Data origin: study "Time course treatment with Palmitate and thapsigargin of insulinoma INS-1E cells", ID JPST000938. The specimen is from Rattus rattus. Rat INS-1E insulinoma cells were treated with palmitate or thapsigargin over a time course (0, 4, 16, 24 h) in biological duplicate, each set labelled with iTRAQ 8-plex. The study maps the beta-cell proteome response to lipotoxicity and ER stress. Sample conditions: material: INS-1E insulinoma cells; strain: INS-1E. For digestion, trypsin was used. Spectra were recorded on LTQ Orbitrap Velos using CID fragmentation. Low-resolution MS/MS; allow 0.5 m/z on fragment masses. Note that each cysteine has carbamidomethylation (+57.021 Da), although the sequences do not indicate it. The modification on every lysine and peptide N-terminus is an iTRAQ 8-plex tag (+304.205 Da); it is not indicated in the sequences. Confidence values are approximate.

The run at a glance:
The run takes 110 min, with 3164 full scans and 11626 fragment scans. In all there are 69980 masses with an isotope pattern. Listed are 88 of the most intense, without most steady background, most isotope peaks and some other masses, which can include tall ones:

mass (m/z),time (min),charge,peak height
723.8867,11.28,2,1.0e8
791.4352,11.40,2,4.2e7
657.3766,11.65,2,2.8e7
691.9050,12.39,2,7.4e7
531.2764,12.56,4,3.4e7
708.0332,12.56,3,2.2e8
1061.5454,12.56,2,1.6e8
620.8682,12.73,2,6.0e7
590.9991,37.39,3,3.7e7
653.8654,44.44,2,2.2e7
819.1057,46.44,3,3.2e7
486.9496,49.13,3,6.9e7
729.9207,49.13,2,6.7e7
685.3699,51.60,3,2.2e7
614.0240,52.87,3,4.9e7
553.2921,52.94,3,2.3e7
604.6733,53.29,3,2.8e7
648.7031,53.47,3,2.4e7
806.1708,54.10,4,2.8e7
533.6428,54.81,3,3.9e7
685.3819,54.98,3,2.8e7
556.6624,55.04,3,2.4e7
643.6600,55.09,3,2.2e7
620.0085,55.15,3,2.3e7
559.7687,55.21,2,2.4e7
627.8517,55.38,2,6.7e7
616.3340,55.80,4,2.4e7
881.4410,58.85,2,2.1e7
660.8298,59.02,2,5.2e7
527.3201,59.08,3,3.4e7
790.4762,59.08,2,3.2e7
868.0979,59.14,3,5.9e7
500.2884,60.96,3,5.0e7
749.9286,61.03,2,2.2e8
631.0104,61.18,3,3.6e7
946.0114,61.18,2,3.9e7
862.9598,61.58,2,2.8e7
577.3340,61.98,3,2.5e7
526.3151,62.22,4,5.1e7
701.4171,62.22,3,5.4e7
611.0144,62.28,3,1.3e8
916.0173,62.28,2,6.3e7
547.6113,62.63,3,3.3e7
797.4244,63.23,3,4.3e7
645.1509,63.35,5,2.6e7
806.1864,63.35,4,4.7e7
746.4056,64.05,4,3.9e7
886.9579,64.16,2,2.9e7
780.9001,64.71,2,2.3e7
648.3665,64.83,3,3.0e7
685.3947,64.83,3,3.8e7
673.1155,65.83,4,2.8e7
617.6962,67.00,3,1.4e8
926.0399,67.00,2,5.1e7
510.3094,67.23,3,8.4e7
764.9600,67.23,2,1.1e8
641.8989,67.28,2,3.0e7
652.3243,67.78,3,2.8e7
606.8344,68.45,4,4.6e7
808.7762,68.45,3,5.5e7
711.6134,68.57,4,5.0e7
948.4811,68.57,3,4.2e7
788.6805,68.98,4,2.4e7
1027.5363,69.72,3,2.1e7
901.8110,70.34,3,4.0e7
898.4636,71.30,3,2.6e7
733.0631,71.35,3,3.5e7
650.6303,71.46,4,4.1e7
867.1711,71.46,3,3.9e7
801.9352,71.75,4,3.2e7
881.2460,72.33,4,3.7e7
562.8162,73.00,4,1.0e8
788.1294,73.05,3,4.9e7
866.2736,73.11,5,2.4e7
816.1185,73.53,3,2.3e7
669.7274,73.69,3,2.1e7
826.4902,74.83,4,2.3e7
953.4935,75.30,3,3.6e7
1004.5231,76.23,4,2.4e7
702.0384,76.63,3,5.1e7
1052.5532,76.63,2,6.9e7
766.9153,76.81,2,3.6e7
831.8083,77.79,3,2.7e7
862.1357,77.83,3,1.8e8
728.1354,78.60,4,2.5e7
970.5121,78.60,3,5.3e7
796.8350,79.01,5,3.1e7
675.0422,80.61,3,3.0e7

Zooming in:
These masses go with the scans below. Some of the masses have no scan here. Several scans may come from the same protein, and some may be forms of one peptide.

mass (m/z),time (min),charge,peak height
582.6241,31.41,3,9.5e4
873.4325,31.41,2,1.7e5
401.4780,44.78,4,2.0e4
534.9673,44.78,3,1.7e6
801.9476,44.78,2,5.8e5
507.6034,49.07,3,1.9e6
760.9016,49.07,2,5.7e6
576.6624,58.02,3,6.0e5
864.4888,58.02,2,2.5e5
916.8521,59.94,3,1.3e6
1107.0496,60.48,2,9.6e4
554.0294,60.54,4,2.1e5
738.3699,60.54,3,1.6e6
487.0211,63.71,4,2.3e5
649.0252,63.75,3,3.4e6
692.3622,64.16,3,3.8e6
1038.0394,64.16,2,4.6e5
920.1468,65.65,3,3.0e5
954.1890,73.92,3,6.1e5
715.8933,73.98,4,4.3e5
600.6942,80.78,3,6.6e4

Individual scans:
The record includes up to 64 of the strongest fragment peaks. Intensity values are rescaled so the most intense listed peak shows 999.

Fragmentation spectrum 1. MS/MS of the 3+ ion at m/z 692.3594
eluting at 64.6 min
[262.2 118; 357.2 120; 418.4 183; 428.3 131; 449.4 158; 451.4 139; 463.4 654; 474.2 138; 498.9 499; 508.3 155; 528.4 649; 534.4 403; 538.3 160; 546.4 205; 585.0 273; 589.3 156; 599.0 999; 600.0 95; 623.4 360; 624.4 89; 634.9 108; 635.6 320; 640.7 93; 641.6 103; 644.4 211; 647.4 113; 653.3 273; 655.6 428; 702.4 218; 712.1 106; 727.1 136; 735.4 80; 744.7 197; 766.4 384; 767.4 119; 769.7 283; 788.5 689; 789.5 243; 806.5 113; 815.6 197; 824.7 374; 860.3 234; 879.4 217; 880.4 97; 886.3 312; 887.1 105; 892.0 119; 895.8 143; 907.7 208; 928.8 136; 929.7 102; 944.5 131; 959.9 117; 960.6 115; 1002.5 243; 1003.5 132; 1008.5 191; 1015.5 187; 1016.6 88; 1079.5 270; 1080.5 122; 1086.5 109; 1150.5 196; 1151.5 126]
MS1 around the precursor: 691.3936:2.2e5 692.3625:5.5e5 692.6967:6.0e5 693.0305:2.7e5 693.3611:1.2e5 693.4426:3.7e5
Best candidate: IQELHAAEILDM(ox)ESR
Match confidence: 0.99
From: A-kinase anchoring protein 9 (Akap9, A0A0G2K548, Rattus norvegicus)
Fragment annotation: y2 at 262.2, b1 at 418.4, b5++ at 463.4, b6++ at 498.9, b2-H2O at 528.4, b7++ at 534.4, y4 at 538.3, b2 at 546.4, b8++ at 599.0, y11++ at 644.4, a3 at 647.4, y5 at 653.3, b9++ at 655.6, b10++ at 712.1, y6 at 766.4, y6 M+1 at 767.4, b11++ at 769.7, b4 at 788.5, b4 M+1 at 789.5, y7 at 879.4, y7 M+1 at 880.4, b13++ at 907.7, y8 at 1008.5, y9 at 1079.5, y9 M+1 at 1080.5, y10 at 1150.5, y10 M+1 at 1151.5

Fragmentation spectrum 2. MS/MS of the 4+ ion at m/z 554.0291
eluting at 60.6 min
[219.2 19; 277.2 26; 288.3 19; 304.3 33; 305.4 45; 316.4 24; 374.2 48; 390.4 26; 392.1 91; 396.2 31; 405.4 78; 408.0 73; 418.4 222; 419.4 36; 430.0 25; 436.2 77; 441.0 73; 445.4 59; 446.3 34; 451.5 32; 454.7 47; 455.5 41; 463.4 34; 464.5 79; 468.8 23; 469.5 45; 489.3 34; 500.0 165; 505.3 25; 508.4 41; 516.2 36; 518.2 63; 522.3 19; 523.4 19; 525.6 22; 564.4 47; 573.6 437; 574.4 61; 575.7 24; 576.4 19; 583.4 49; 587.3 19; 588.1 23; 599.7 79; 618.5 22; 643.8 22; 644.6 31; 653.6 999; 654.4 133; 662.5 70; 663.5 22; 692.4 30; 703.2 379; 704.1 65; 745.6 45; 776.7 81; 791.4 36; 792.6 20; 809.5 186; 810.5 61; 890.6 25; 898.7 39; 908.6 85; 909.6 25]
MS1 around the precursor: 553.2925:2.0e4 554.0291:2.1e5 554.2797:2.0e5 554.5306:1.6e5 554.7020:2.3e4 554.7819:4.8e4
Best candidate: IDEM(ox)VCFALPQREER
Match confidence: 0.99
From: ATPase family AAA domain-containing protein 3A (Atad3a, Q3KRE0, Rattus norvegicus)
Fragment annotation: y2 at 304.3, a1 at 390.4, b1 at 418.4, b1 M+1 at 419.4, y7++ at 464.5, y8++ at 500.0, y9++ at 573.6, y10++ at 653.6, b3 at 662.5, b3 M+1 at 663.5, y11++ at 703.2, y12++ at 776.7, b4-H2O at 791.4, b4-H2O M+1 at 792.6, b4 at 809.5, b4 M+1 at 810.5, b5 at 908.6, b5 M+1 at 909.6

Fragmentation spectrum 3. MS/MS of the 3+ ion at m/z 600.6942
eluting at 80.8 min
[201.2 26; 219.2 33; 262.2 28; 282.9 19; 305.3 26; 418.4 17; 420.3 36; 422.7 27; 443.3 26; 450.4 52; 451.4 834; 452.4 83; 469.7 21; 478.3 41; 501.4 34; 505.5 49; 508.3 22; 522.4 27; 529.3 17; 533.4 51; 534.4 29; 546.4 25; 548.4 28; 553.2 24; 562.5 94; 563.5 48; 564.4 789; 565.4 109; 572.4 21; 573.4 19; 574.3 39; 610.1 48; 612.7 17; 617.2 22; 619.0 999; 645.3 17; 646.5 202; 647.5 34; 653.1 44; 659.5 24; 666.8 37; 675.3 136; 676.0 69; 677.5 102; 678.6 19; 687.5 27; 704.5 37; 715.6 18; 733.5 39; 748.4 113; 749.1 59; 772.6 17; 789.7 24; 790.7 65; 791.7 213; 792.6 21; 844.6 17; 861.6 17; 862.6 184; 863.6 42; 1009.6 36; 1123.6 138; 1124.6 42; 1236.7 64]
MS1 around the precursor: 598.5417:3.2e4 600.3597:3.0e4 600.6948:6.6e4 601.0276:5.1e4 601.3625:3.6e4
Best candidate: DLLSEFNLLK
Match confidence: 0.99
From: Proto-oncogene tyrosine-protein kinase receptor Ret (Ret, G3V9H8, Rattus norvegicus)
Fragment annotation: b1 at 420.3, b5-H2O++ at 422.7, y1 at 451.4, y1 M+1 at 452.4, b2 at 533.4, y2-H2O at 546.4, b7++ at 562.5, y2 at 564.4, y2 M+1 at 565.4, b8++ at 619.0, b3 at 646.5, b3 M+1 at 647.5, b9++ at 675.3, y3 at 677.5, y3 M+1 at 678.6, b4 at 733.5, y4 at 791.7, y4 M+1 at 792.6, b5 at 862.6, b5 M+1 at 863.6, b6 at 1009.6, b7 at 1123.6, b7 M+1 at 1124.6, b8 at 1236.7

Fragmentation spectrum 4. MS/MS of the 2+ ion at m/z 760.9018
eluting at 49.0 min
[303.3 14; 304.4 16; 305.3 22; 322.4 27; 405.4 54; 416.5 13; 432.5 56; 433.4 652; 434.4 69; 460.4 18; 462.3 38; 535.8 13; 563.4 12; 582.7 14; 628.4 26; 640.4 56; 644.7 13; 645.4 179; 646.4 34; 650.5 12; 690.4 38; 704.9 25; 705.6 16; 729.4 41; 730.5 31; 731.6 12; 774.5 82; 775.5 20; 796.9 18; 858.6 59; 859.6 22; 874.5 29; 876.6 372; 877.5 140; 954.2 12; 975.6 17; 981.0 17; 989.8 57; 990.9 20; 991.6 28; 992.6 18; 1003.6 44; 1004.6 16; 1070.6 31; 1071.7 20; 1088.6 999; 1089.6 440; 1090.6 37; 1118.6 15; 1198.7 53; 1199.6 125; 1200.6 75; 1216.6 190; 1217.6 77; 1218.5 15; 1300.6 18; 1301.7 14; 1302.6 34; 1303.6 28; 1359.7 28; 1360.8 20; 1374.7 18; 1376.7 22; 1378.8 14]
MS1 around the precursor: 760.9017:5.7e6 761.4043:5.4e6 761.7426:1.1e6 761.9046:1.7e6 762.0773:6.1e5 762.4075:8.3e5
Best candidate: QPDEPSFQIR
Match confidence: 0.99
From: small monomeric GTPase (Rab37, A0A8I6ALE4, Rattus norvegicus)
Fragment annotation: a1 at 405.4, b1 at 433.4, b1 M+1 at 434.4, y4 at 563.4, b3-NH3 at 628.4, b3 at 645.4, b3 M+1 at 646.4, y6-H2O at 729.4, b4 at 774.5, b4 M+1 at 775.5, y7-H2O at 858.6, y7 at 876.6, y7 M+1 at 877.5, y8 at 991.6, y8 M+1 at 992.6, y9-H2O at 1070.6, y9-H2O M+1 at 1071.7, y9 at 1088.6, y9 M+1 at 1089.6, b8-NH3 at 1216.6, b8-NH3 M+1 at 1217.6

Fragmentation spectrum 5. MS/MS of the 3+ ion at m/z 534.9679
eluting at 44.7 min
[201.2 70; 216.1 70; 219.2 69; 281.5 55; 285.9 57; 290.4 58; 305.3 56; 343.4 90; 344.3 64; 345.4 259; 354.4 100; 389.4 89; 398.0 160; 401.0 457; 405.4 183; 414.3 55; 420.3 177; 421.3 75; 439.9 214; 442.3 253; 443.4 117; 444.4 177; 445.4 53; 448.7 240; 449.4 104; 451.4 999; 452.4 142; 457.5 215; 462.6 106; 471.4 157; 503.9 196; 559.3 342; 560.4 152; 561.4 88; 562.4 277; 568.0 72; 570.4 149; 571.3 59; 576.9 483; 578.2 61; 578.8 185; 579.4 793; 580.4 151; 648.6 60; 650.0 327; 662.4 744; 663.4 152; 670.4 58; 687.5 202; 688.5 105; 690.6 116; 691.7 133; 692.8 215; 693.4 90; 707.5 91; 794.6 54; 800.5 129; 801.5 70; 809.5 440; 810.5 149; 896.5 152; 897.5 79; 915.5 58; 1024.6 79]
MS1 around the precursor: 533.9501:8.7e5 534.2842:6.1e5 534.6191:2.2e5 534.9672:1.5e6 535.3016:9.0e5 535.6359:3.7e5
Best candidate: DLEFSQQK
Match confidence: 0.99
From: Splicing factor, arginine/serine-rich 14 (Predicted) (Sugp2, A6KA71, Rattus norvegicus)
Fragment annotation: y2++ at 290.4, y3++ at 354.4, y4++ at 398.0, b4++ at 405.4, b1 at 420.3, b5-H2O++ at 439.9, b5++ at 448.7, y1 at 451.4, y1 M+1 at 452.4, y5++ at 471.4, b6-H2O++ at 503.9, y2-NH3 at 562.4, b7-H2O++ at 568.0, b7++ at 576.9, y2 at 579.4, y2 M+1 at 580.4, b3 at 662.4, b3 M+1 at 663.4, y3 at 707.5, y4 at 794.6, b4 at 809.5, b4 M+1 at 810.5, b5 at 896.5, b5 M+1 at 897.5, b6 at 1024.6

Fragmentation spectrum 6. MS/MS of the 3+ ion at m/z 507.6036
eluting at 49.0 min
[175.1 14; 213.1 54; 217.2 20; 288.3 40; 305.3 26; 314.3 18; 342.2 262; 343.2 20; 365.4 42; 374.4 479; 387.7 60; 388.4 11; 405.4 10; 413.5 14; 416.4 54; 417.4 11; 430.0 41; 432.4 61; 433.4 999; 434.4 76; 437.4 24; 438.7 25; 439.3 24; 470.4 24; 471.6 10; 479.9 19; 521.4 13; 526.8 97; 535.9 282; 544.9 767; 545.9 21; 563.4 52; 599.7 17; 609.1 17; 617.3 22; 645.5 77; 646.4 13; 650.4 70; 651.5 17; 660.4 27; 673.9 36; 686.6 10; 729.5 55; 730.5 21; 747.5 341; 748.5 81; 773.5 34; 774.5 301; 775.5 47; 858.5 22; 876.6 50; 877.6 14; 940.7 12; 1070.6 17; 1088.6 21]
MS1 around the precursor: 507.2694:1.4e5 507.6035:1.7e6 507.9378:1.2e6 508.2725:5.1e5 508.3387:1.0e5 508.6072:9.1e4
The same neutral mass as scan 4, at another charge and at about the same time. Recurring here: that scan's b1, b3, b4, y4, y7 and y9.
Best candidate: QPDEPSFQIR
Match confidence: 0.99
From: small monomeric GTPase (Rab37, A0A8I6ALE4, Rattus norvegicus)
Fragment annotation: y2 at 288.3, y6-H2O++ at 365.4, y6++ at 374.4, y3 at 416.4, y3 M+1 at 417.4, b1 at 433.4, b1 M+1 at 434.4, y9-H2O++ at 535.9, y9++ at 544.9, y4 at 563.4, b3 at 645.5, b3 M+1 at 646.4, y5 at 650.4, y5 M+1 at 651.5, b9++ at 673.9, y6-H2O at 729.5, y6 at 747.5, y6 M+1 at 748.5, b4 at 774.5, b4 M+1 at 775.5, y7-H2O at 858.5, y7 at 876.6, y7 M+1 at 877.6, y9 at 1088.6

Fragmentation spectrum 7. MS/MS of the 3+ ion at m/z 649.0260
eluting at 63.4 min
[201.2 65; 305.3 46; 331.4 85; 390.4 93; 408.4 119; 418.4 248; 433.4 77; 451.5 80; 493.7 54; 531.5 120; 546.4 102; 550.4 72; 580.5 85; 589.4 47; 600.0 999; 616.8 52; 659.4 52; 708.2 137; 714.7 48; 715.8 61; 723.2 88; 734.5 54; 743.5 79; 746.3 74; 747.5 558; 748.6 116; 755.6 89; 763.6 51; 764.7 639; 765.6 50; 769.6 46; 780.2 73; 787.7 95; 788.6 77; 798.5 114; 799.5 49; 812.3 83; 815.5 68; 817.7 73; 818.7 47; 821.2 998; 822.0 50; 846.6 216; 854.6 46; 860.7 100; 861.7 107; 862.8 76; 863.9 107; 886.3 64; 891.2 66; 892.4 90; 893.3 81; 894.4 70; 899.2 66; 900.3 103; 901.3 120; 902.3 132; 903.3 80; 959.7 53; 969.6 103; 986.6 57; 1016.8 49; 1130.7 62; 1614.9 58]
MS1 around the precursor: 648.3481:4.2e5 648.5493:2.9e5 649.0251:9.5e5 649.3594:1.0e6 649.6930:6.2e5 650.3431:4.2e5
Best candidate: IITDVIGNPEEERR
Match confidence: 0.99
From: SWI/SNF-related matrix-associated actin-dependent regulator of chromatin subfamily D member 2 (Smarcd2, O54772, Rattus norvegicus)
Fragment annotation: y2 at 331.4, a1 at 390.4, y6++ at 408.4, b1 at 418.4, y8++ at 493.7, b2 at 531.5, y9++ at 550.4, y4 at 589.4, y10++ at 600.0, y12++ at 708.2, b11-H2O++ at 734.5, b11++ at 743.5, b4 at 747.5, b4 M+1 at 748.6, y13-H2O++ at 755.6, y13++ at 764.7, y6-NH3 at 798.5, y6-NH3 M+1 at 799.5, y6 at 815.5, b5 at 846.6, b13++ at 886.3, b6 at 959.7, y8-NH3 at 969.6, y8 at 986.6, b7 at 1016.8, b8 at 1130.7, b12 at 1614.9

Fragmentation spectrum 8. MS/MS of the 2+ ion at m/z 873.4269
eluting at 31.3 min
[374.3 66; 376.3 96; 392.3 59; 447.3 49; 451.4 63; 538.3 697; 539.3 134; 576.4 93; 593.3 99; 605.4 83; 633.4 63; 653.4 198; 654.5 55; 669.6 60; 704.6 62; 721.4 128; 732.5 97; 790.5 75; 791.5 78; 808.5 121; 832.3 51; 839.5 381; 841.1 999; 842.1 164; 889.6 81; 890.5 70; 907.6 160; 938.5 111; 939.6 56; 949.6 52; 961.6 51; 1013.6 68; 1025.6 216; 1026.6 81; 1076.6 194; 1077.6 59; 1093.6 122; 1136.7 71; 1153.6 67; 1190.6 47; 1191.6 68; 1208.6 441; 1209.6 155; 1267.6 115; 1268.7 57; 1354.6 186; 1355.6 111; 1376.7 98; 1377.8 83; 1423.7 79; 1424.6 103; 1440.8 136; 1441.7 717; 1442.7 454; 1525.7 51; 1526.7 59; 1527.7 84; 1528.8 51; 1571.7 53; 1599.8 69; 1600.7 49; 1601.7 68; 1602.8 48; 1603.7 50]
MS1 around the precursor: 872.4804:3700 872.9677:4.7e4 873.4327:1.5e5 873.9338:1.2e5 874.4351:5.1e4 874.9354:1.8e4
Best candidate: SSNQSVGEDSYLR
Match confidence: 0.90
From: Splicing factor, arginine/serine-rich 14 (Predicted) (Sugp2, A6KA71, Rattus norvegicus)
Fragment annotation: b1 at 392.3, y4 at 538.3, y4 M+1 at 539.3, b3-NH3 at 576.4, b3 at 593.3, y5 at 653.4, y5 M+1 at 654.5, b4 at 721.4, b5-H2O at 790.5, b5-NH3 at 791.5, b5 at 808.5, y7 at 839.5, b6-H2O at 889.6, b6 at 907.6, y8 at 938.5, y8 M+1 at 939.6, y9 at 1025.6, y9 M+1 at 1026.6, b8-NH3 at 1076.6, b8-NH3 M+1 at 1077.6, b8 at 1093.6, y10-NH3 at 1136.7, y10 at 1153.6, b9-H2O at 1190.6, b9-NH3 at 1191.6, b9 at 1208.6, b9 M+1 at 1209.6, y11 at 1267.6, y11 M+1 at 1268.7, y12 at 1354.6, y12 M+1 at 1355.6, b11-H2O at 1440.8, b11-NH3 at 1441.7, b11-NH3 M+1 at 1442.7, b12 at 1571.7

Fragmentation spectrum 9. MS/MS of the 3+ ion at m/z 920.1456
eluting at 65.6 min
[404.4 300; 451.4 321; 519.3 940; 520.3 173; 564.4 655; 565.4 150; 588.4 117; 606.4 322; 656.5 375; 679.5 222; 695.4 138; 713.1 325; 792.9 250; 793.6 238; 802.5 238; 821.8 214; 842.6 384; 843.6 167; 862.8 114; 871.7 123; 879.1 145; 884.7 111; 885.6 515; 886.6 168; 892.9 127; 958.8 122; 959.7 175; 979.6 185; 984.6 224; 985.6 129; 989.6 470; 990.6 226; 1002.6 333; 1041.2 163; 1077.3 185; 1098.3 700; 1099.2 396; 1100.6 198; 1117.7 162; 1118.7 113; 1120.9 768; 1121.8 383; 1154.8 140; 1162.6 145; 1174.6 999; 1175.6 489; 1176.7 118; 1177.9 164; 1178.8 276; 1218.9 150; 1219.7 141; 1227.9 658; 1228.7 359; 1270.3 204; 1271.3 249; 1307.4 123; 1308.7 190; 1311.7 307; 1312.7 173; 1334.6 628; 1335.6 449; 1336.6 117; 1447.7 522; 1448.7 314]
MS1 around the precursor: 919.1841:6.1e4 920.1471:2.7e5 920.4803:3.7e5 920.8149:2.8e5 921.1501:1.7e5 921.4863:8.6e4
Best candidate: VDSPVTVCGDIHGQFYDLK
Match confidence: 0.99
From: Serine/threonine-protein phosphatase 4 catalytic subunit (Ppp4c, Q5BJ92, Rattus norvegicus)
Fragment annotation: b1 at 404.4, y1 at 451.4, b2 at 519.3, b2 M+1 at 520.3, y2 at 564.4, y2 M+1 at 565.4, b3 at 606.4, y8++ at 656.5, y3 at 679.5, y9++ at 713.1, b12++ at 792.9, b5 at 802.5, b13++ at 821.8, y4 at 842.6, y4 M+1 at 843.6, y12++ at 879.1, b14++ at 885.6, b7-H2O at 984.6, b7-H2O M+1 at 985.6, y5 at 989.6, y5 M+1 at 990.6, b7 at 1002.6, y16++ at 1077.3, b17++ at 1098.3, y6-NH3 at 1100.6, y6 at 1117.7, y6 M+1 at 1118.7, y17++ at 1120.9, b18++ at 1154.8, b8 at 1162.6, y7 at 1174.6, y7 M+1 at 1175.6, y8 at 1311.7, y8 M+1 at 1312.7, b10 at 1334.6, b10 M+1 at 1335.6, b11 at 1447.7, b11 M+1 at 1448.7

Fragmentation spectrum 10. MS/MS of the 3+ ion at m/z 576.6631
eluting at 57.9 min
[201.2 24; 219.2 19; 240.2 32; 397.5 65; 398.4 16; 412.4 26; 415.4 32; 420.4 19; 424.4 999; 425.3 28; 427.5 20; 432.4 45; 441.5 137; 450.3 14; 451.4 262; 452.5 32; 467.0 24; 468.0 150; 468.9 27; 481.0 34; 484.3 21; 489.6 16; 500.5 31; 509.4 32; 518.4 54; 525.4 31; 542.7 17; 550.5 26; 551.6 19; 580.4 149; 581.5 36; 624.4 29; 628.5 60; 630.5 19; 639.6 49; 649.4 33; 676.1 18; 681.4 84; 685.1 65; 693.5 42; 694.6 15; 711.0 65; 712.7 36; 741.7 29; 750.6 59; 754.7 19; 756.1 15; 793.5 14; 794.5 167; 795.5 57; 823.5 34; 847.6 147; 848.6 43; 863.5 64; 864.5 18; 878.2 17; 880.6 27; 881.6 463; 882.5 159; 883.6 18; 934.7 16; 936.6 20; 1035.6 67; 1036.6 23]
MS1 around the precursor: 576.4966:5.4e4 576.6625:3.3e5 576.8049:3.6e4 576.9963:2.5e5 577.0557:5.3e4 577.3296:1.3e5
Best candidate: DGFGLSPGIEK
Match confidence: 0.99
From: A-kinase anchoring protein 9 (Akap9, A0A0G2K548, Rattus norvegicus)
Fragment annotation: y5++ at 424.4, b6++ at 441.5, y1 at 451.4, y1 M+1 at 452.5, y6++ at 468.0, b8++ at 518.4, y2 at 580.4, y2 M+1 at 581.5, b3 at 624.4, b10++ at 639.6, b4 at 681.4, y3 at 693.5, y3 M+1 at 694.6, y4 at 750.6, b5 at 794.5, b5 M+1 at 795.5, y5 at 847.6, y5 M+1 at 848.6, b6-H2O at 863.5, b6-H2O M+1 at 864.5, b6 at 881.6, b6 M+1 at 882.5, b8 at 1035.6, b8 M+1 at 1036.6

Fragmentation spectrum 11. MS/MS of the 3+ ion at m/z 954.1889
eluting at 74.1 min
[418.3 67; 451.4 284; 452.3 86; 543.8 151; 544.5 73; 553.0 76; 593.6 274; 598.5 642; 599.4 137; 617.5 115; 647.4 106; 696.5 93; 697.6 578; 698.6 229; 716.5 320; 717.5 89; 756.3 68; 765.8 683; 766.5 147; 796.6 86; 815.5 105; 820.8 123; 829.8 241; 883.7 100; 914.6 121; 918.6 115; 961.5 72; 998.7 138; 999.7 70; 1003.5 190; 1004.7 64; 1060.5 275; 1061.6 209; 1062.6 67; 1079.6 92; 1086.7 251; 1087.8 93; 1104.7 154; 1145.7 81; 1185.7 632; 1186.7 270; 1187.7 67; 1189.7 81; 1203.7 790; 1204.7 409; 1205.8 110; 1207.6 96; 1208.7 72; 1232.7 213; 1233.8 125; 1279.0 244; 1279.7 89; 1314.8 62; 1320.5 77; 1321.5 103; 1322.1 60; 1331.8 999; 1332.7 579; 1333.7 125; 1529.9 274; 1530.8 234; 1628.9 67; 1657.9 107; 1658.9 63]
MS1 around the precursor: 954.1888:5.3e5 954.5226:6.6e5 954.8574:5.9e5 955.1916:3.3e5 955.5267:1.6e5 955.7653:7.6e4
Best candidate: LQAVSEATVQPSLSM(ox)DSVVFK
Match confidence: 0.99
From: A-kinase anchoring protein 9 (Akap9, A0A0G2K548, Rattus norvegicus)
Fragment annotation: b1 at 418.3, y1 at 451.4, y1 M+1 at 452.3, b8++ at 553.0, y2 at 598.5, b3 at 617.5, y3 at 697.6, y3 M+1 at 698.6, b4 at 716.5, b4 M+1 at 717.5, y11-H2O++ at 756.3, y11++ at 765.8, y4 at 796.6, b13++ at 815.5, y12++ at 829.8, y5 at 883.7, b6-H2O at 914.6, y6 at 998.7, y6 M+1 at 999.7, b7 at 1003.5, b7 M+1 at 1004.7, b8-H2O at 1086.7, b8-H2O M+1 at 1087.8, b8 at 1104.7, y7 at 1145.7, b9-H2O at 1185.7, b9 at 1203.7, b9 M+1 at 1204.7, y8 at 1232.7, y8 M+1 at 1233.8, b10-NH3 at 1314.8, b10 at 1331.8, b10 M+1 at 1332.7, y11 at 1529.9, y11 M+1 at 1530.8, b13 at 1628.9, y12 at 1657.9, y12 M+1 at 1658.9

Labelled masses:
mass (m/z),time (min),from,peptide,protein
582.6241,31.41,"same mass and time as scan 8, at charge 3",SSNQSVGEDSYLR,Sugp2
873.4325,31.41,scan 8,SSNQSVGEDSYLR,Sugp2
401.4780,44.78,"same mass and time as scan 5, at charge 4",DLEFSQQK,Sugp2
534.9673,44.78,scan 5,DLEFSQQK,Sugp2
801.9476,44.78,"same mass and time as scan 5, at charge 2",DLEFSQQK,Sugp2
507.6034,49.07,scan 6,QPDEPSFQIR,Rab37
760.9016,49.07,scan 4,QPDEPSFQIR,Rab37
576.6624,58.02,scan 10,DGFGLSPGIEK,Akap9
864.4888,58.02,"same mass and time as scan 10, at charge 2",DGFGLSPGIEK,Akap9
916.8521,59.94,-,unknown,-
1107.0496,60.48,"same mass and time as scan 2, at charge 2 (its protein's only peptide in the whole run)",IDEM(ox)VCFALPQREER,Atad3a (rests on one peptide)
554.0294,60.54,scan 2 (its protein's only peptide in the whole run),IDEM(ox)VCFALPQREER,Atad3a (rests on one peptide)
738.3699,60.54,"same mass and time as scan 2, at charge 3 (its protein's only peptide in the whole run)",IDEM(ox)VCFALPQREER,Atad3a (rests on one peptide)
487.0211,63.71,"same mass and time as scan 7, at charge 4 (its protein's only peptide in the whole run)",IITDVIGNPEEERR,Smarcd2 (rests on one peptide)
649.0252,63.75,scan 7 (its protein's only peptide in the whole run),IITDVIGNPEEERR,Smarcd2 (rests on one peptide)
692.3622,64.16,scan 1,IQELHAAEILDM(ox)ESR,Akap9
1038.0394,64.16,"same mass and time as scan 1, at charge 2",IQELHAAEILDM(ox)ESR,Akap9
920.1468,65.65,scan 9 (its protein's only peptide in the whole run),VDSPVTVCGDIHGQFYDLK,Ppp4c (rests on one peptide)
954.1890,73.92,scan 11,LQAVSEATVQPSLSM(ox)DSVVFK,Akap9
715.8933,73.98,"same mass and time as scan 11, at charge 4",LQAVSEATVQPSLSM(ox)DSVVFK,Akap9
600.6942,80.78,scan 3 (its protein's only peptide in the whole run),DLLSEFNLLK,Ret (rests on one peptide)

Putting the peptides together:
- Scans 1, 10 and 11: 3 peptides of A-kinase anchoring protein 9 (Akap9, A0A0G2K548, Rattus norvegicus). These scans cover residues 1326-1346, 2782-2796 and 3740-3750 of its 3847 residues.
- Scans 5 and 8: 2 peptides of Splicing factor, arginine/serine-rich 14 (Predicted) (Sugp2, A6KA71, Rattus norvegicus). These scans cover residues 89-101 and 987-994 of its 1068 residues.